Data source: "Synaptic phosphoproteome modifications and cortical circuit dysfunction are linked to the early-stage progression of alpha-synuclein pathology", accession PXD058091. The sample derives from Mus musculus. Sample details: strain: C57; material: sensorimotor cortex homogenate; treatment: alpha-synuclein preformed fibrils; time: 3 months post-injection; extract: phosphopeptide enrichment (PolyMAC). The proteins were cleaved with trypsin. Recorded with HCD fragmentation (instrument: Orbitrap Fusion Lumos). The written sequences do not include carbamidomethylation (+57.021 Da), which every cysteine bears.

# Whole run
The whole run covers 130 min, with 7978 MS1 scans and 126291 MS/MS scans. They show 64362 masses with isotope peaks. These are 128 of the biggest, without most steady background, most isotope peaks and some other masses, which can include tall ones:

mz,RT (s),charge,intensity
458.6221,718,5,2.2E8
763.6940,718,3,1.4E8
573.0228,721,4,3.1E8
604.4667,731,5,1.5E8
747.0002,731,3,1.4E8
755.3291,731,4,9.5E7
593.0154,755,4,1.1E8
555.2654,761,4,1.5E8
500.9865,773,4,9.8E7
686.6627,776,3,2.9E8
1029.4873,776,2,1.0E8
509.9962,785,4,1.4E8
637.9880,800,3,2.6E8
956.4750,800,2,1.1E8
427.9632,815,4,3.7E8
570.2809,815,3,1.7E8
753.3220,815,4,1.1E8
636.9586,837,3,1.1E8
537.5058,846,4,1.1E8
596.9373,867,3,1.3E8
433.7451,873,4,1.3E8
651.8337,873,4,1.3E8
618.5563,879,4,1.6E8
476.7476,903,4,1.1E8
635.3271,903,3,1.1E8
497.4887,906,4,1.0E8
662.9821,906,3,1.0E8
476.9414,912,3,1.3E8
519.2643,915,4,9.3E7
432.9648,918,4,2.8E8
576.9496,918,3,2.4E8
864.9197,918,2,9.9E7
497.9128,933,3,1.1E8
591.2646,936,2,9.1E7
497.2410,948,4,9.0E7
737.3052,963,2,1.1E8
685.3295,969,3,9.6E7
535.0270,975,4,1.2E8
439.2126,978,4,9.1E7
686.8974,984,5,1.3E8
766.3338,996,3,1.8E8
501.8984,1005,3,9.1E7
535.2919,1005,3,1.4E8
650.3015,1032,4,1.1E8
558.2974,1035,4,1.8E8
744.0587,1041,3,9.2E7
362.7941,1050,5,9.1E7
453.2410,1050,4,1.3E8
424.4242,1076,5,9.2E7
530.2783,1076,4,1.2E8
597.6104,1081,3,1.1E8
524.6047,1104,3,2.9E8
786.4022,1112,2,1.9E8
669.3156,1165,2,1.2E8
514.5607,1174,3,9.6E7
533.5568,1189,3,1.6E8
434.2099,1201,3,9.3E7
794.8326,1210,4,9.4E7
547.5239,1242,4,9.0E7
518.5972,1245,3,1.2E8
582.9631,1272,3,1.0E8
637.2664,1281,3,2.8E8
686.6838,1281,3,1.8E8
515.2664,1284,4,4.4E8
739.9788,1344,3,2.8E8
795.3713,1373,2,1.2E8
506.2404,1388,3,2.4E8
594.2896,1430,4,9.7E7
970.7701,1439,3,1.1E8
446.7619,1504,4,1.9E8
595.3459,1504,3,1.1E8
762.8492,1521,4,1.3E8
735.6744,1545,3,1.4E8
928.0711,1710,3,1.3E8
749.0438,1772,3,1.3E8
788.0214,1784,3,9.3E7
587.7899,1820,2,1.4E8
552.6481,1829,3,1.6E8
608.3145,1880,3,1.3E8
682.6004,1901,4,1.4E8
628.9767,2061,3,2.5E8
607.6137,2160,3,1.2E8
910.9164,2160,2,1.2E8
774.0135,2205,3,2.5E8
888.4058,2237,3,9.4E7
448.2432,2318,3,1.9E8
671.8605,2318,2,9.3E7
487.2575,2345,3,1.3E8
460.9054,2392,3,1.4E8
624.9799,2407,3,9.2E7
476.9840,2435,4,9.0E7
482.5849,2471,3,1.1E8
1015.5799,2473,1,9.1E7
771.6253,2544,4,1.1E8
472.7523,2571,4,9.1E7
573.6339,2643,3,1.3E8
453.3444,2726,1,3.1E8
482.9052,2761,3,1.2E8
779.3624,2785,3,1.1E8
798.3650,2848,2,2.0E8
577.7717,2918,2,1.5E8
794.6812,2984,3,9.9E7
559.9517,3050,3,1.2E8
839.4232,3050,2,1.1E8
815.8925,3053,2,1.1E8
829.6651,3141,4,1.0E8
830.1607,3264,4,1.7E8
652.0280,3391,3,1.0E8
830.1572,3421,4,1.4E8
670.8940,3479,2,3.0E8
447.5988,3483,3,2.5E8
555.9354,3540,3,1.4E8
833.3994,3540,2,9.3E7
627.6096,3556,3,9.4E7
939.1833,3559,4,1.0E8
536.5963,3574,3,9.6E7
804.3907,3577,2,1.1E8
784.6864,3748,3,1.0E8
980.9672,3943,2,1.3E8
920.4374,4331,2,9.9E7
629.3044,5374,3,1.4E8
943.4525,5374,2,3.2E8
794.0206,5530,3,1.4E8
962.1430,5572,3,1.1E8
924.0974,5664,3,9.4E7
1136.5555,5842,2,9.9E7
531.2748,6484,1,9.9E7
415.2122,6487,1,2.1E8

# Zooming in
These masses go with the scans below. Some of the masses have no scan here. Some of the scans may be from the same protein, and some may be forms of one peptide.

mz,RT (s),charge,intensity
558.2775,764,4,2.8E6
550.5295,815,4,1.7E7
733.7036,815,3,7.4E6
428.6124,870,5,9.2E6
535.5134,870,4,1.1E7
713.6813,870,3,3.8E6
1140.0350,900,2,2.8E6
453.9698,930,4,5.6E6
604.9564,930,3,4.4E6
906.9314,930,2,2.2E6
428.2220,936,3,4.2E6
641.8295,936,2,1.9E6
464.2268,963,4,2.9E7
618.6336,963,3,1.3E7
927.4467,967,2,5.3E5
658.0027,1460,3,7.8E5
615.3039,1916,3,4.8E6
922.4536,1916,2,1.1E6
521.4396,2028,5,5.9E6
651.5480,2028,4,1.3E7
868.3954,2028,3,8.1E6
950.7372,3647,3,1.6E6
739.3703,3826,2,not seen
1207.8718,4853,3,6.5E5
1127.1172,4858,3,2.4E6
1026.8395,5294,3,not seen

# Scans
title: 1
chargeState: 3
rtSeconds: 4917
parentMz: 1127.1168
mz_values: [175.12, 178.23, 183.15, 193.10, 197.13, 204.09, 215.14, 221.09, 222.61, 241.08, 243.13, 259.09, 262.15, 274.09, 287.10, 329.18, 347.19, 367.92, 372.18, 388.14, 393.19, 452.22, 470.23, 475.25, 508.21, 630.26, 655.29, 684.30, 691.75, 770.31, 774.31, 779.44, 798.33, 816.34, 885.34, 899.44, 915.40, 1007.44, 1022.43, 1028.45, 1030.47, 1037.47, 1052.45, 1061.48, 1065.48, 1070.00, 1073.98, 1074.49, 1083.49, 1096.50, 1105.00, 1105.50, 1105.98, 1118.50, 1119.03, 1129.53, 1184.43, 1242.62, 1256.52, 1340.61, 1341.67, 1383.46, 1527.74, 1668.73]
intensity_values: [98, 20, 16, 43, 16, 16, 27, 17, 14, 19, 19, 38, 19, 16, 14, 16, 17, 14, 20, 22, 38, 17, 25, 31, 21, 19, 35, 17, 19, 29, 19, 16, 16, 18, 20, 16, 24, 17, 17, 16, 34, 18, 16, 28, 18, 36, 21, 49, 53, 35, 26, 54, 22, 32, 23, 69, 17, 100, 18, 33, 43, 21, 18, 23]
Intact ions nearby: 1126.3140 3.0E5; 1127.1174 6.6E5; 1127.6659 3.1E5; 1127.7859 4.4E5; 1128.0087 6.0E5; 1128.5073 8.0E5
Proposed peptides:
1) GYSSLDQS[Phospho]PDEKPLVALDTDS[Phospho]DDDFDMSR isolated at M+1 (0.20)
2) GYSS[Phospho]LDQSPDEKPLVALDTDS[Phospho]DDDFDMSR isolated at M+1 (0.20)
3) GYS[Phospho]SLDQSPDEKPLVALDTDS[Phospho]DDDFDMSR isolated at M+1 (0.15)
4) GYSSLDQSPDEKPLVALDT[Phospho]DS[Phospho]DDDFDMSR isolated at M+1 (0.05)
The doubt is over which residue is modified.
Annotated peaks for the first candidate:
175.12,y1
262.15,y2
393.19,y3
508.21,y4
655.29,y5
770.31,y6
885.34,y7
1383.46,y11
221.09,b2
1184.43,y10-H3PO4
193.10,a2
470.23,internal PDEK

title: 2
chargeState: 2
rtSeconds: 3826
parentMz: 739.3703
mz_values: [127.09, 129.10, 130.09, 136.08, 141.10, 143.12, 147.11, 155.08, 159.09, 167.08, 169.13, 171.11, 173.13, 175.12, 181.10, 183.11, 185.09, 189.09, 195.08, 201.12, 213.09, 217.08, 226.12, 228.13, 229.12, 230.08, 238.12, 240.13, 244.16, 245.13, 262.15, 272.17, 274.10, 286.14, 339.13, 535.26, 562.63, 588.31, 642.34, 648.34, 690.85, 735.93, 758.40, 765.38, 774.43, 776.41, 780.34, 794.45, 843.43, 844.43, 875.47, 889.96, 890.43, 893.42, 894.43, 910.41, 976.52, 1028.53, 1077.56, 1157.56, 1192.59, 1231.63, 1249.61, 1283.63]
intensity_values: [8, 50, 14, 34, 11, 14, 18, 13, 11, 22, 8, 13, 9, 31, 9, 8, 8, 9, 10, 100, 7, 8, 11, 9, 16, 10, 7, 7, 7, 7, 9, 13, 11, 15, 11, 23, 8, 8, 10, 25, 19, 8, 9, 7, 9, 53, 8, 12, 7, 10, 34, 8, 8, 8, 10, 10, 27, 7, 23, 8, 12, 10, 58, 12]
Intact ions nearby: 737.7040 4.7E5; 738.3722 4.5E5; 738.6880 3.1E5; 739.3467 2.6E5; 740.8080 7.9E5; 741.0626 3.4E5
Proposed peptides:
1) DIGDTTVQLSWSR (0.99)
Annotated peaks:
175.12,y1
262.15,y2
535.26,y4
648.34,y5
776.41,y6
875.47,y7
976.52,y8
1077.56,y9
1192.59,y10
1249.61,y11
229.12,b2
286.14,b3
245.13,y2-NH3
758.40,y6-H2O
201.12,a2
143.12,internal IG-CO
171.11,internal IG
189.09,internal DT-CO
217.08,internal DT
228.13,internal VQ
274.10,internal GDT
159.09,imm(W)

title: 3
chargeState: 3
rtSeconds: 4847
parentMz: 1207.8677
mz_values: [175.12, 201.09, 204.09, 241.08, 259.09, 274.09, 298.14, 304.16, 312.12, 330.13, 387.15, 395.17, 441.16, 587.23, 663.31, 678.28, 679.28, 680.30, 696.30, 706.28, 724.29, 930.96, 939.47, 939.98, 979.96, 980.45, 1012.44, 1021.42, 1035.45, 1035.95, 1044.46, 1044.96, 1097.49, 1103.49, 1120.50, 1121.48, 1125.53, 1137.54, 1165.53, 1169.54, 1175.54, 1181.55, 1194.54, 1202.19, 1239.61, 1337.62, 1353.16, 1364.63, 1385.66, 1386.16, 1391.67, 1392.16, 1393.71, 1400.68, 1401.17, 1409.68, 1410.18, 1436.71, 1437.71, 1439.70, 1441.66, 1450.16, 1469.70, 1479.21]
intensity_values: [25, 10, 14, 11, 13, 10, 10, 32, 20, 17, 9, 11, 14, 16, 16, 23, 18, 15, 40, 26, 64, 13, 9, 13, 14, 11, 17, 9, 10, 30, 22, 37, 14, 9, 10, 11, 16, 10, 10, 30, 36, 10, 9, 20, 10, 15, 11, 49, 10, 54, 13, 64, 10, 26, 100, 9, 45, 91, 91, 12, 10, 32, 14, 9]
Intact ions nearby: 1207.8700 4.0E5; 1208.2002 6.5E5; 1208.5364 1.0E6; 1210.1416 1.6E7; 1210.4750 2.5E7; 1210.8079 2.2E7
Proposed peptides:
1) EAEEQHPEAVNWEDRPST[Phospho]PTILGYEVMEER (0.70)
2) EAEEQHPEAVNWEDRPS[Phospho]TPTILGYEVMEER (0.15)
The doubt is over which residue is modified.
Annotated peaks for the first candidate:
175.12,y1
304.16,y2
663.31,y5
1012.44,y8
1125.53,y9
1436.71,y12
1194.54,y19^2
201.09,b2
330.13,b3
587.23,b5
724.29,b6
1021.42,b9
1120.50,b10
1400.68,y24-H3PO4^2
312.12,b3-H2O
441.16,b4-H2O
706.28,b6-H2O
1044.46,b18-H3PO4^2
696.30,a6
1202.19,parent-NH3^3
298.14,internal PEA
387.15,internal EEQ
395.17,internal EQH
1437.71,y12+i

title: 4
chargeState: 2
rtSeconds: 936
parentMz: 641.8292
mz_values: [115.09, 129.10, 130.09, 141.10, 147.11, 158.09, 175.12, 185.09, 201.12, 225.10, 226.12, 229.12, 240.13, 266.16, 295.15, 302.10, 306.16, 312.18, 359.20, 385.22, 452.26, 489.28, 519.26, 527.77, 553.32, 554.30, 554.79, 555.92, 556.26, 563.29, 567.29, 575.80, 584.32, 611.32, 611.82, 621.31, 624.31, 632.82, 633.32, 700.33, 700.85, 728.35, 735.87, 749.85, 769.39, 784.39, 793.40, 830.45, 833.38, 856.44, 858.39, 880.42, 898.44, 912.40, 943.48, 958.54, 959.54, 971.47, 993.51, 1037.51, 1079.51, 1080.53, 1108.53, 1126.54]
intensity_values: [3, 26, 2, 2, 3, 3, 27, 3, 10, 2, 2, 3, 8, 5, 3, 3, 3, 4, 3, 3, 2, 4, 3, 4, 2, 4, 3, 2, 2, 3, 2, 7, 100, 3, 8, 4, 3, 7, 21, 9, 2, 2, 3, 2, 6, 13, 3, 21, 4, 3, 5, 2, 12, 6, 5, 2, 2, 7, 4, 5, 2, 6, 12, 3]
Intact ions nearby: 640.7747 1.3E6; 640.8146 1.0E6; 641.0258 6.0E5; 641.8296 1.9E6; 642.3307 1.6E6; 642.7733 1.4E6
Proposed peptides:
1) DLREESQLHR (0.99)
Annotated peaks:
175.12,y1
312.18,y2
553.32,y4
769.39,y6
898.44,y7
527.77,y8^2
584.32,y9^2
229.12,b2
385.22,b3
858.39,b7
971.47,b8
1108.53,b9
158.09,y1-NH3
295.15,y2-NH3
880.42,y7-H2O
1037.51,y8-NH3
519.26,y8-NH3^2
575.80,y9-NH3^2
201.12,a2
943.48,a8
632.82,parent-H2O^2
633.32,parent-NH3^2

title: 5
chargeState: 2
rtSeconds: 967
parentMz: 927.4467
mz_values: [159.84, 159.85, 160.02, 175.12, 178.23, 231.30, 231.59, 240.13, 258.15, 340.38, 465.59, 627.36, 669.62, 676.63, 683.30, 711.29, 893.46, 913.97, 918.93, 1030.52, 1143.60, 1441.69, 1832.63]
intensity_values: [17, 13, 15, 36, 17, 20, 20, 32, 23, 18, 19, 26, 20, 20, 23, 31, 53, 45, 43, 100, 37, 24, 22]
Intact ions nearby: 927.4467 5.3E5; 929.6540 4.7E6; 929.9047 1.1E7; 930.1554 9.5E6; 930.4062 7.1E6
Proposed peptides:
1) DVAQCHLHHENPALGR (0.90)
Annotated peaks:
175.12,y1
893.46,y8
1030.52,y9
1143.60,y10
711.29,b6
258.15,a3
683.30,a6
918.93,parent-NH3^2

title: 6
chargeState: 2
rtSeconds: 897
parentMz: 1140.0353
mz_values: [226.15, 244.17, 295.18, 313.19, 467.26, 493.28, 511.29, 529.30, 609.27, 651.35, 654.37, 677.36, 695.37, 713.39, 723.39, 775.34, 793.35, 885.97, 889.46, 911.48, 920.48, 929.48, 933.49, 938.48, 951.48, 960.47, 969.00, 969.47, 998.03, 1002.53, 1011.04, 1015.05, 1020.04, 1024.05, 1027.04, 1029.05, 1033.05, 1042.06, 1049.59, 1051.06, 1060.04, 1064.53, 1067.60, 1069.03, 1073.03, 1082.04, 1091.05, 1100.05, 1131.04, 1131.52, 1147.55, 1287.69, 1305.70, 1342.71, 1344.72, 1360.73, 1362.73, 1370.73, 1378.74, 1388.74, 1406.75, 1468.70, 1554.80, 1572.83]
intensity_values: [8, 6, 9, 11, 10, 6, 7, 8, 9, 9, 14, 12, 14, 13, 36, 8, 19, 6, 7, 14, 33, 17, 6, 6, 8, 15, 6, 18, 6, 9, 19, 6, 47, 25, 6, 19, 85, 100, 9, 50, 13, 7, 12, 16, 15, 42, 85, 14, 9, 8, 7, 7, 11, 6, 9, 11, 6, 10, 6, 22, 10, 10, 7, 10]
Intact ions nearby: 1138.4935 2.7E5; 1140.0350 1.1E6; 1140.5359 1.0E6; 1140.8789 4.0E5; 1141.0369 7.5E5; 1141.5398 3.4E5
Proposed peptides:
1) AQGQIRS[Phospho]PTKTHTPSPTS[Phospho]PK (0.60)
2) AQGQIRSPTKTHT[Phospho]PSPTS[Phospho]PK (0.20)
The doubt is over which residue is modified.
Annotated peaks for the first candidate:
244.17,y2
609.27,y5
793.35,y7
654.37,b6
1147.55,b10
226.15,y2-H2O
313.19,y3-H3PO4
511.29,y5-H3PO4
695.37,y7-H3PO4
775.34,y7-H2O
933.49,y9-H3PO4
1360.73,y13-H3PO4
723.39,b7-H3PO4
1049.59,b10-H3PO4
1287.69,b12-H3PO4
1388.74,b13-H3PO4
1468.70,b13-H2O
1572.83,b15-H3PO4
885.97,b17-H3PO4^2
969.47,b18-H3PO4^2
1091.05,parent-H3PO4^2
1131.04,parent-H2O^2
1131.52,parent-NH3^2

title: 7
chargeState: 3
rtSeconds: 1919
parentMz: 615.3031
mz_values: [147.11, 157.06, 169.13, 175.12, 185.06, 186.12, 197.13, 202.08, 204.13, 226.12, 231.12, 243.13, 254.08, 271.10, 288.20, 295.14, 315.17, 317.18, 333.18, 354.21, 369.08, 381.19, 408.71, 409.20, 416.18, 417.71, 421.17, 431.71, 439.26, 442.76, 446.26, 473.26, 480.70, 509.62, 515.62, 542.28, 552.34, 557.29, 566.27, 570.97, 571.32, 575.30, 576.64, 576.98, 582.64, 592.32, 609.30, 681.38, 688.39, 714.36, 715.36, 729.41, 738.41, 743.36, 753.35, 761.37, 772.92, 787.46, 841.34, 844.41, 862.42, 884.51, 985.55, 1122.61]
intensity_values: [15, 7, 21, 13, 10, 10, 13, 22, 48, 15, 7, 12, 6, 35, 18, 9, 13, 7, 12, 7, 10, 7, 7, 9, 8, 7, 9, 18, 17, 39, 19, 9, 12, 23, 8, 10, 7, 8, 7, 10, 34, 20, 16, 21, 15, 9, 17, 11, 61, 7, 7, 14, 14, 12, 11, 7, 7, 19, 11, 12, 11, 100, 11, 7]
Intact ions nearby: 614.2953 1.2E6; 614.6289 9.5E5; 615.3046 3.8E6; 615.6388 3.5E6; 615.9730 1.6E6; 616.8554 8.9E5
Proposed peptides:
1) SNS[Phospho]PQKHTPVLELEGK (0.99)
Annotated peaks:
147.11,y1
204.13,y2
333.18,y3
446.26,y4
575.30,y5
688.39,y6
787.46,y7
884.51,y8
442.76,y8^2
1122.61,y10
738.41,y13^2
202.08,b2
369.08,b3
480.70,b8^2
186.12,y2-H2O
315.17,y3-H2O
557.29,y5-H2O
681.38,y12-NH3^2
729.41,y13-H2O^2
772.92,y14-H3PO4^2
185.06,b2-NH3
271.10,b3-H3PO4
761.37,b7-H3PO4
841.34,b7-H2O
381.19,b7-H3PO4^2
421.17,b7-H2O^2
862.42,b8-H3PO4
431.71,b8-H3PO4^2
582.64,parent-H3PO4^3
609.30,parent-H2O^3
169.13,internal PV-CO
197.13,internal PV
226.12,internal PQ
243.13,internal LE
354.21,internal PQK
439.26,internal PVLE
552.34,internal PVLEL
592.32,internal PQKHT

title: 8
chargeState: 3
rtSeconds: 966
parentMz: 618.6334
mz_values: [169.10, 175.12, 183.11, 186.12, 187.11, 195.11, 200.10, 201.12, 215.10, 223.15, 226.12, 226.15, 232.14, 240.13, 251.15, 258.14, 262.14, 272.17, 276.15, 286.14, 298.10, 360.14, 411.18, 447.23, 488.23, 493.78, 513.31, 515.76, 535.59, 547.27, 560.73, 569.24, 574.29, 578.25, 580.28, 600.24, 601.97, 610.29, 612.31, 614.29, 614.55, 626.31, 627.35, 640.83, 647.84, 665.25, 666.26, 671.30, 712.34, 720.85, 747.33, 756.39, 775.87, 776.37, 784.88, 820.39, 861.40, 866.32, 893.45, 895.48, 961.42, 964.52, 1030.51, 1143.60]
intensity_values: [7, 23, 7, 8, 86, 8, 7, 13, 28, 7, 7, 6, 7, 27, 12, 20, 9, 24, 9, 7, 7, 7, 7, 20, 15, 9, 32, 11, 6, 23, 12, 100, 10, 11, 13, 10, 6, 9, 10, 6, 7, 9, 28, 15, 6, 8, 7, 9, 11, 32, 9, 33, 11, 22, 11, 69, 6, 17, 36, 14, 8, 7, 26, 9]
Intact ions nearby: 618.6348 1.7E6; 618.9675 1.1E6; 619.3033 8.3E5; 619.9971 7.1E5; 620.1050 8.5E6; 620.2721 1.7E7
The same neutral mass as scan 5, in a different charge state and at about the same time. Shared peaks include scan 5's y1, y8, y9 and y10.
Proposed peptides:
1) DVAQCHLHHENPALGR (0.99)
Annotated peaks:
175.12,y1
232.14,y2
513.31,y5
627.35,y6
756.39,y7
893.45,y8
447.23,y8^2
1030.51,y9
515.76,y9^2
1143.60,y10
640.83,y11^2
720.85,y12^2
784.88,y13^2
820.39,y14^2
547.27,y14^3
215.10,b2
286.14,b3
961.42,b8
712.34,y12-NH3^2
775.87,y13-H2O^2
776.37,y13-NH3^2
187.11,a2
258.14,a3
169.10,internal PA
200.10,internal AQ
223.15,internal HL-CO
251.15,internal HL
298.10,internal CH
411.18,internal CHL

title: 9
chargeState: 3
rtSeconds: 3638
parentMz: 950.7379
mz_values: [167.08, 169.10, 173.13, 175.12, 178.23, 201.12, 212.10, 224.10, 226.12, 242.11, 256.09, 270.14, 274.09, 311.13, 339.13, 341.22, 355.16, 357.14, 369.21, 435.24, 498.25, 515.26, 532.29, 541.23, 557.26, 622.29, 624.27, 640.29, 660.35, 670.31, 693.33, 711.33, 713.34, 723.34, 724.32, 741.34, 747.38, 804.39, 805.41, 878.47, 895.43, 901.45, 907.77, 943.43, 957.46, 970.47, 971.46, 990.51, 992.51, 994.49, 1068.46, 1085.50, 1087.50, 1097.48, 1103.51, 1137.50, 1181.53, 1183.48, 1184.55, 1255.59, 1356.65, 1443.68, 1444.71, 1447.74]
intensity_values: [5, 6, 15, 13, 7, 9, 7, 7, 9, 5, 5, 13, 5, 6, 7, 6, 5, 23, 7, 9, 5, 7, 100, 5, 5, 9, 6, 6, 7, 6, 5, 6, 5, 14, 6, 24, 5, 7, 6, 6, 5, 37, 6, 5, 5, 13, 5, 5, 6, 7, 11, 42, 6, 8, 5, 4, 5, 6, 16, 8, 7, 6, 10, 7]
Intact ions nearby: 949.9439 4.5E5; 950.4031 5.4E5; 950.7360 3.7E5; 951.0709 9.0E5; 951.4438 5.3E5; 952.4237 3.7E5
Proposed peptides:
1) TVS[Phospho]VEGDAPGSDLSTAVDS[Phospho]PGSQPPYR isolated at M+1 (0.70)
2) TVSVEGDAPGS[Phospho]DLSTAVDS[Phospho]PGSQPPYR isolated at M+1 (0.15)
3) T[Phospho]VSVEGDAPGSDLSTAVDS[Phospho]PGSQPPYR isolated at M+1 (0.05)
The doubt is over which residue is modified.
Annotated peaks for the first candidate:
175.12,y1
435.24,y3
532.29,y4
660.35,y5
747.38,y6
804.39,y7
901.45,y8
1068.46,y9
1183.48,y10
201.12,b2
515.26,y4-NH3
970.47,y9-H3PO4
1085.50,y10-H3PO4
1184.55,y11-H3PO4
1255.59,y12-H3PO4
1356.65,y13-H3PO4
1443.68,y14-H3PO4
270.14,b3-H3PO4
369.21,b4-H3PO4
498.25,b5-H3PO4
670.31,b7-H3PO4
741.34,b8-H3PO4
895.43,b10-H3PO4
1097.48,b12-H3PO4
173.13,a2
169.10,internal AP
224.10,internal PGS-H2O
226.12,internal QP
242.11,internal PGS
357.14,internal PGSD

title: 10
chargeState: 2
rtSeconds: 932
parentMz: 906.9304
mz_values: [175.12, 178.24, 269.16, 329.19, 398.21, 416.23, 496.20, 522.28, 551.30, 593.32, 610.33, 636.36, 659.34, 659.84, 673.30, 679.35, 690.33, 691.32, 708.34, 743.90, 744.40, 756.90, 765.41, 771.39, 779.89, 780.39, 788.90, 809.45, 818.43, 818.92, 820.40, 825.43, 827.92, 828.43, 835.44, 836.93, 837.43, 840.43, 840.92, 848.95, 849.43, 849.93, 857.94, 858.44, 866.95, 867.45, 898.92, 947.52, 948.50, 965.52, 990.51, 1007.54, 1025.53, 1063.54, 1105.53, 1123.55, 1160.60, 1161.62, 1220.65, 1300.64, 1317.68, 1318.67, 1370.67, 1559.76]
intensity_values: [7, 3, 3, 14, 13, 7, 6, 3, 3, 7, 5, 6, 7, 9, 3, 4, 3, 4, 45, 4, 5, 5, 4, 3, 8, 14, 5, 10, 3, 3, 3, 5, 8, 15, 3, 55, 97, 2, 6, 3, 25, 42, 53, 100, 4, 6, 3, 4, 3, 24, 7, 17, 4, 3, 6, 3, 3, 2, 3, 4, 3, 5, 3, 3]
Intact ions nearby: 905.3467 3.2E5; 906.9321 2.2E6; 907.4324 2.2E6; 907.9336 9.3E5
Proposed peptides:
1) GELHRDPLGARDS[Phospho]PGR (0.90)
Annotated peaks:
175.12,y1
329.19,y3
496.20,y4
1105.53,y10
593.32,b5
708.34,b6
1317.68,b12
659.34,b12^2
398.21,y4-H3PO4
1007.54,y10-H3PO4
690.33,b6-H2O
691.32,b6-NH3
1300.64,b12-NH3
857.94,parent-H3PO4^2
522.28,internal LHRD
610.33,internal PLGARD
659.84,b12^2+i
858.44,parent-H3PO4^2+i

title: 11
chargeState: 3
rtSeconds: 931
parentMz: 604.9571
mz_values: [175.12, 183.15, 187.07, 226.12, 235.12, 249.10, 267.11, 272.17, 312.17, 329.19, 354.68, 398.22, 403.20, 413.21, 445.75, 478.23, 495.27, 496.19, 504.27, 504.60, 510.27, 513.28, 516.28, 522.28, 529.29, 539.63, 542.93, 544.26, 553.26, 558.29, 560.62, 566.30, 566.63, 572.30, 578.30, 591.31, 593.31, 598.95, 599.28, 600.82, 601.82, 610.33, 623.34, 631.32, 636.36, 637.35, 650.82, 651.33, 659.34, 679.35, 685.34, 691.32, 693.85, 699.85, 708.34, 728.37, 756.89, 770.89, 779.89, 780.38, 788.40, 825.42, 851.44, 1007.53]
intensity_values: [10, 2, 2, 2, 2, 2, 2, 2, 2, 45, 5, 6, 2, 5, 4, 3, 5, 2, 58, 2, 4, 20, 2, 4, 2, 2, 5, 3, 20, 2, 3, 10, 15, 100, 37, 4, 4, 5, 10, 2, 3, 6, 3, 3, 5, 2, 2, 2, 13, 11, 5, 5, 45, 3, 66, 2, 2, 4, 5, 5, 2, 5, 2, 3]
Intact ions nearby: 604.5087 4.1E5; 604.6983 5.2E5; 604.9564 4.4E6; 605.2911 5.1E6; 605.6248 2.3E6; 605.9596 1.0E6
Same neutral mass as scan 10, at another charge and at about the same time. The peaks in common include that scan's b5, b6, b12^2, y1, y3 and y4.
Proposed peptides:
1) GELHRDPLGARDS[Phospho]PGR (0.99)
Annotated peaks:
175.12,y1
329.19,y3
496.19,y4
553.26,y10^2
542.93,y14^3
187.07,b2
593.31,b5
708.34,b6
354.68,b6^2
403.20,b7^2
601.82,b11^2
659.34,b12^2
312.17,y3-NH3
398.22,y4-H3PO4
1007.53,y10-H3PO4
504.27,y10-H3PO4^2
544.26,y10-H2O^2
691.32,b6-NH3
650.82,b12-NH3^2
693.85,b13-H3PO4^2
770.89,b15-H3PO4^2
572.30,parent-H3PO4^3
598.95,parent-H2O^3
599.28,parent-NH3^3
522.28,internal LHRD
610.33,internal PLGARD
651.33,b12-NH3^2+i

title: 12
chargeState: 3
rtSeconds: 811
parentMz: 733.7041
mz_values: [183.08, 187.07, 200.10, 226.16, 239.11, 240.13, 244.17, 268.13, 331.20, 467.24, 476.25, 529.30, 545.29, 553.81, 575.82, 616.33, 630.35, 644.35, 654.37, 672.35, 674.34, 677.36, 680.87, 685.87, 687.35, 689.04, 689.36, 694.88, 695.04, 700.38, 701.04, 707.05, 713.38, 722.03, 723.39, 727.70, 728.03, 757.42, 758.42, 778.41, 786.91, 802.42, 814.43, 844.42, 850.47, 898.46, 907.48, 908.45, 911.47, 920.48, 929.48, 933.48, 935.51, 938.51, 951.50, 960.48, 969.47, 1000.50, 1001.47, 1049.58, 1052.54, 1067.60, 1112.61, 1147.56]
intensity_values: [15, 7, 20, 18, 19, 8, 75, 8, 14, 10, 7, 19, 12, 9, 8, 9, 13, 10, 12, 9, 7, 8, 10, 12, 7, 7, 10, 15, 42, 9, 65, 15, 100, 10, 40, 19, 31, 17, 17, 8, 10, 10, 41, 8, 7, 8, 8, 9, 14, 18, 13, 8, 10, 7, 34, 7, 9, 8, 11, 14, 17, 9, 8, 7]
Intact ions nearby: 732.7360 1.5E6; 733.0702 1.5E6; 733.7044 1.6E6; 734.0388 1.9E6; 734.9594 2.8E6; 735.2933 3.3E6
Proposed peptides:
1) AQGQIRS[Phospho]PTKTHTPSPTSPK (0.95)
Annotated peaks:
244.17,y2
331.20,y3
529.30,y5
616.33,y6
713.38,y7
814.43,y8
951.50,y9
476.25,y9^2
1052.54,y10
1000.50,y18^2
200.10,b2
654.37,b6
1147.56,b10
226.16,y2-H2O
933.48,y9-H2O
467.24,y9-H2O^2
183.08,b2-NH3
239.11,b3-H2O
723.39,b7-H3PO4
1049.58,b10-H3PO4
575.82,b11-H3PO4^2
644.35,b12-H3PO4^2
694.88,b13-H3PO4^2
786.91,b15-H3PO4^2
929.48,b18-H3PO4^2
969.47,b18-H2O^2
701.04,parent-H3PO4^3
727.70,parent-H2O^3
728.03,parent-H2O^3+i

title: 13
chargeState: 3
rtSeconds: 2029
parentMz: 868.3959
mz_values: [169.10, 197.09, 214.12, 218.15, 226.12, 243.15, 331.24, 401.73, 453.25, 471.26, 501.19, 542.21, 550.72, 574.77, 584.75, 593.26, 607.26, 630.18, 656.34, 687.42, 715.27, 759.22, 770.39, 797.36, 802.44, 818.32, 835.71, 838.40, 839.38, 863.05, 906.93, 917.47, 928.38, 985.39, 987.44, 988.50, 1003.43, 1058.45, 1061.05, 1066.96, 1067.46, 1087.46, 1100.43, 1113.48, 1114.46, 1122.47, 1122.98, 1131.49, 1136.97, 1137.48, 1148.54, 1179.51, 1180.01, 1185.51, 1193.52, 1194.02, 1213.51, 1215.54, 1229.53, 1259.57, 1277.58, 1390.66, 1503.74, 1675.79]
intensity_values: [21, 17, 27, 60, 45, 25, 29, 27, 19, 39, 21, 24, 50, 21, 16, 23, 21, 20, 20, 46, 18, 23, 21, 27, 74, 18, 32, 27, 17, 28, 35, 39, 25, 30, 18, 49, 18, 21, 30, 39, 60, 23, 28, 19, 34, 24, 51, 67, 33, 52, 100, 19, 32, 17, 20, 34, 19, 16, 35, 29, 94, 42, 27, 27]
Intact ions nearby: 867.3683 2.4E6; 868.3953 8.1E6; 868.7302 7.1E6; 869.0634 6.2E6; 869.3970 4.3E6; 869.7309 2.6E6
Proposed peptides:
1) VNKECCHGDLLECADDRAELAK (0.99)
Annotated peaks:
218.15,y2
331.24,y3
687.42,y6
802.44,y7
401.73,y7^2
917.47,y8
988.50,y9
1148.54,y10
574.77,y10^2
1277.58,y11
1390.66,y12
1503.74,y13
1675.79,y15
838.40,y15^2
906.93,y16^2
1066.96,y18^2
1131.49,y19^2
797.36,y20^3
214.12,b2
471.26,b4
928.38,b7
985.39,b8
1100.43,b9
550.72,b9^2
1213.51,b10
607.26,b10^2
1136.97,b19^2
1193.52,b20^2
1259.57,y11-H2O
1058.45,y18-NH3^2
1122.47,y19-H2O^2
1122.98,y19-NH3^2
197.09,b2-NH3
453.25,b4-H2O
542.21,b9-NH3^2
1185.51,a10
243.15,internal NK
1067.46,y18^2+i
1137.48,b19^2+i
1194.02,b20^2+i

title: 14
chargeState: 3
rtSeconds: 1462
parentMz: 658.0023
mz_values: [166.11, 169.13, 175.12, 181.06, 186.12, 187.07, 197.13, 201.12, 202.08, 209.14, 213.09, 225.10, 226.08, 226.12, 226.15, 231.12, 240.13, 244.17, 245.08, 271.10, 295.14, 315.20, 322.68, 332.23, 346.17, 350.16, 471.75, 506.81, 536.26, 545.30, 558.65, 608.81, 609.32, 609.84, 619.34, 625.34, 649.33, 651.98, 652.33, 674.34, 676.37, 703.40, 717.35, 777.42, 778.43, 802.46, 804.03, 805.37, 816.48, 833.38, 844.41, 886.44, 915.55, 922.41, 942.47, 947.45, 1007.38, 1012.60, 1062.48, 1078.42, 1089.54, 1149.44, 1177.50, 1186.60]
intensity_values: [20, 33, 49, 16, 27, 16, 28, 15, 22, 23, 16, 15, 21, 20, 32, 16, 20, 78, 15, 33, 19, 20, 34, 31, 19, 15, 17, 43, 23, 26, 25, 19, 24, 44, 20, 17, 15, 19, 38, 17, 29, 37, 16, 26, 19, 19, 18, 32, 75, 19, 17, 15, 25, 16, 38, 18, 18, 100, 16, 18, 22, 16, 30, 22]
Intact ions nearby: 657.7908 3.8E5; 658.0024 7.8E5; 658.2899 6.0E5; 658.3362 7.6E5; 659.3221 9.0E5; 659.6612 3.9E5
Compared with scan 7, this peptide measures about 128.10 Da heavier. Recurring here: scan 7's b2. Moved by the same mass: that scan's y2 to 332.23 (y3 here), y5 to 703.40 (y6 here), y6 to 816.48 (y7 here), y7 to 915.55 (y8 here), y8 to 1012.60 (y9 here).
Proposed peptides:
1) SNS[Phospho]PQKHTPVLELEGKK (0.80)
2) S[Phospho]NSPQKHTPVLELEGKK (0.10)
The doubt is over which residue is modified.
Annotated peaks for the first candidate:
332.23,y3
703.40,y6
816.48,y7
915.55,y8
1012.60,y9
506.81,y9^2
802.46,y14^2
202.08,b2
315.20,y3-NH3
271.10,b3-H3PO4
625.34,parent-H3PO4^3
652.33,parent-NH3^3

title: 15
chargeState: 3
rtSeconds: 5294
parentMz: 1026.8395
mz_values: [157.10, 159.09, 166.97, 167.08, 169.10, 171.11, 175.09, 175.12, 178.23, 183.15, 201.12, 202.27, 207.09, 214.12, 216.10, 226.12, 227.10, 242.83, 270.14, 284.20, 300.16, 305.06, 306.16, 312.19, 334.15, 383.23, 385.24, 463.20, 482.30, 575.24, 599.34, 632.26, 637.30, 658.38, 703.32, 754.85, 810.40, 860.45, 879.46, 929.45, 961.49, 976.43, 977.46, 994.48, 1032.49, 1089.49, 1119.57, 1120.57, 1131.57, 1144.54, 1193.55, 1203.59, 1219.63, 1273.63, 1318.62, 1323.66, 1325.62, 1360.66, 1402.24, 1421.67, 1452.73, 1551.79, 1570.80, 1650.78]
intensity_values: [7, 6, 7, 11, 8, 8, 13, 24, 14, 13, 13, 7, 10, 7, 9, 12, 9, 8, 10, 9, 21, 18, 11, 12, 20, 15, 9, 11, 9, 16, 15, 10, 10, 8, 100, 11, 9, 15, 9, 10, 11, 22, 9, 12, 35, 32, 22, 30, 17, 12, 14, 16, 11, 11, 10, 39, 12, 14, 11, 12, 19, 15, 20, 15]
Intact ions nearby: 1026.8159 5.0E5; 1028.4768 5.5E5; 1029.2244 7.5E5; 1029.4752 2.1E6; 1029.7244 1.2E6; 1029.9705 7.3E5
Proposed peptides:
1) HS[Phospho]PLDTTPHTLVQPISAILASDPSSCPR isolated at M+1 (0.80)
Annotated peaks:
175.12,y1
703.32,y6
976.43,y9
1089.49,y10
1273.63,y12
1360.66,y13
1570.80,y15
305.06,b2
1323.66,b25^2
207.09,b2-H3PO4
575.24,b10-H2O^2
929.45,b17-H2O^2
300.16,internal TTP
482.30,internal PISAI

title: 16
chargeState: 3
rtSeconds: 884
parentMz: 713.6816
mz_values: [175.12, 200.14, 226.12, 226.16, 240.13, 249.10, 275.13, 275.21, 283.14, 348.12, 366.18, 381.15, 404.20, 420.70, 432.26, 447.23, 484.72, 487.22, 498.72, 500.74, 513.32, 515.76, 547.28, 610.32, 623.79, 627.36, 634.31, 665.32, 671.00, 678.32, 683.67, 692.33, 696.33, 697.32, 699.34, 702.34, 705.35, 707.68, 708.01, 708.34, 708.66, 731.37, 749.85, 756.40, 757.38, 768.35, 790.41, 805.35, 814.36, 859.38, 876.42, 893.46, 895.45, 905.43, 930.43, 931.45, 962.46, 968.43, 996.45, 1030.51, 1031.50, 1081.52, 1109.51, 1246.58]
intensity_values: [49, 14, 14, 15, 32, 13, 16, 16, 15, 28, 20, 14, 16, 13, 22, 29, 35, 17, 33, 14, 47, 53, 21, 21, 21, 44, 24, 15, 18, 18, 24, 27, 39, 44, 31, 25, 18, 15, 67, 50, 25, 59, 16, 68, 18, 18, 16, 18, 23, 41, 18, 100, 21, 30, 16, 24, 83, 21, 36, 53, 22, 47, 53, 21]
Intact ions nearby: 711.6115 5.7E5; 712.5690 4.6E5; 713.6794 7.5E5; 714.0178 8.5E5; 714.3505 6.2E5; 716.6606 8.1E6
Compared with scan 5, this peptide measures about 285.14 Da heavier. Recurring here: that scan's y1, y8 and y9. Moved by the same mass: scan 5's b6 to 996.45 (b8 here).
Proposed peptides:
1) ERDVAQCHLHHENPALGR (0.99)
Annotated peaks:
175.12,y1
513.32,y5
627.36,y6
756.40,y7
893.46,y8
447.23,y8^2
1030.51,y9
515.76,y9^2
699.34,b6
859.38,b7
996.45,b8
498.72,b8^2
1109.51,b9
1246.58,b10
623.79,b10^2
692.33,b11^2
876.42,y8-NH3
805.35,b13-NH3^2
1081.52,a9
707.68,parent-H2O^3
708.01,parent-NH3^3
275.13,internal HH
283.14,internal NPA

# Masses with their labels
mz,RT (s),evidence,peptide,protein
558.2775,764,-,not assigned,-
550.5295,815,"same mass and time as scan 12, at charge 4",AQGQIRS[Phospho]PTKTHTPSPTSPK,Cap2
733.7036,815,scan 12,AQGQIRS[Phospho]PTKTHTPSPTSPK,Cap2
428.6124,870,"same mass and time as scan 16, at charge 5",ERDVAQCHLHHENPALGR,Iqsec2
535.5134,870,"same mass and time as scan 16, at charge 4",ERDVAQCHLHHENPALGR,Iqsec2
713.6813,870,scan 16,ERDVAQCHLHHENPALGR,Iqsec2
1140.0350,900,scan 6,AQGQIRS[Phospho]PTKTHTPSPTS[Phospho]PK (uncertain),"Cap2, if the peptide is right"
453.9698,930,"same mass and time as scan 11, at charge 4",GELHRDPLGARDS[Phospho]PGR,Iqsec2
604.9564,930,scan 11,GELHRDPLGARDS[Phospho]PGR,Iqsec2
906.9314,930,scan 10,GELHRDPLGARDS[Phospho]PGR,Iqsec2
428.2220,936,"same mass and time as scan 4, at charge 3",DLREESQLHR,Iqsec2
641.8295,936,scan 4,DLREESQLHR,Iqsec2
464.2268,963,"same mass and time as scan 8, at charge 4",DVAQCHLHHENPALGR,Iqsec2
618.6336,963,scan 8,DVAQCHLHHENPALGR,Iqsec2
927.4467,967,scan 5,DVAQCHLHHENPALGR,Iqsec2
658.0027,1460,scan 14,SNS[Phospho]PQKHTPVLELEGKK (site uncertain),Cap2
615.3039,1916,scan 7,SNS[Phospho]PQKHTPVLELEGK,Cap2
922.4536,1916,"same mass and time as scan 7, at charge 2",SNS[Phospho]PQKHTPVLELEGK,Cap2
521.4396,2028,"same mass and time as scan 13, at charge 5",VNKECCHGDLLECADDRAELAK,Alb
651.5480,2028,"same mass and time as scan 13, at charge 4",VNKECCHGDLLECADDRAELAK,Alb
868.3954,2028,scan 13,VNKECCHGDLLECADDRAELAK,Alb
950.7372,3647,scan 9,TVS[Phospho]VEGDAPGSDLSTAVDS[Phospho]PGSQPPYR isolated at M+1 (site uncertain),a variant or close relative of Iqsec2
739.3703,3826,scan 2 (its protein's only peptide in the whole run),DIGDTTVQLSWSR,Cntn2 (rests on one peptide)
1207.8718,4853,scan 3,EAEEQHPEAVNWEDRPST[Phospho]PTILGYEVMEER (site uncertain),Snx16
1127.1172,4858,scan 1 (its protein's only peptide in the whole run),GYSSLDQS[Phospho]PDEKPLVALDTDS[Phospho]DDDFDMSR isolated at M+1 (only a guess),"Fam219a, if the peptide is right (rests on one peptide)"
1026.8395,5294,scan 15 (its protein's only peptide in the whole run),HS[Phospho]PLDTTPHTLVQPISAILASDPSSCPR isolated at M+1 (uncertain),"Cacna1i, if the peptide is right (rests on one peptide)"

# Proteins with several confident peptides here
- Scans 4, 5, 8, 9, 10, 11 and 16: 5 peptides of IQ motif and SEC7 domain-containing protein 2 (Iqsec2, Q5DU25) or of its close relatives.
- Scans 7, 12 and 14: 3 peptides of Adenylyl cyclase-associated protein 2 (Cap2, Q9CYT6). These scans cover residues 294-330 of its 476 residues. Scan 6 may belong here too.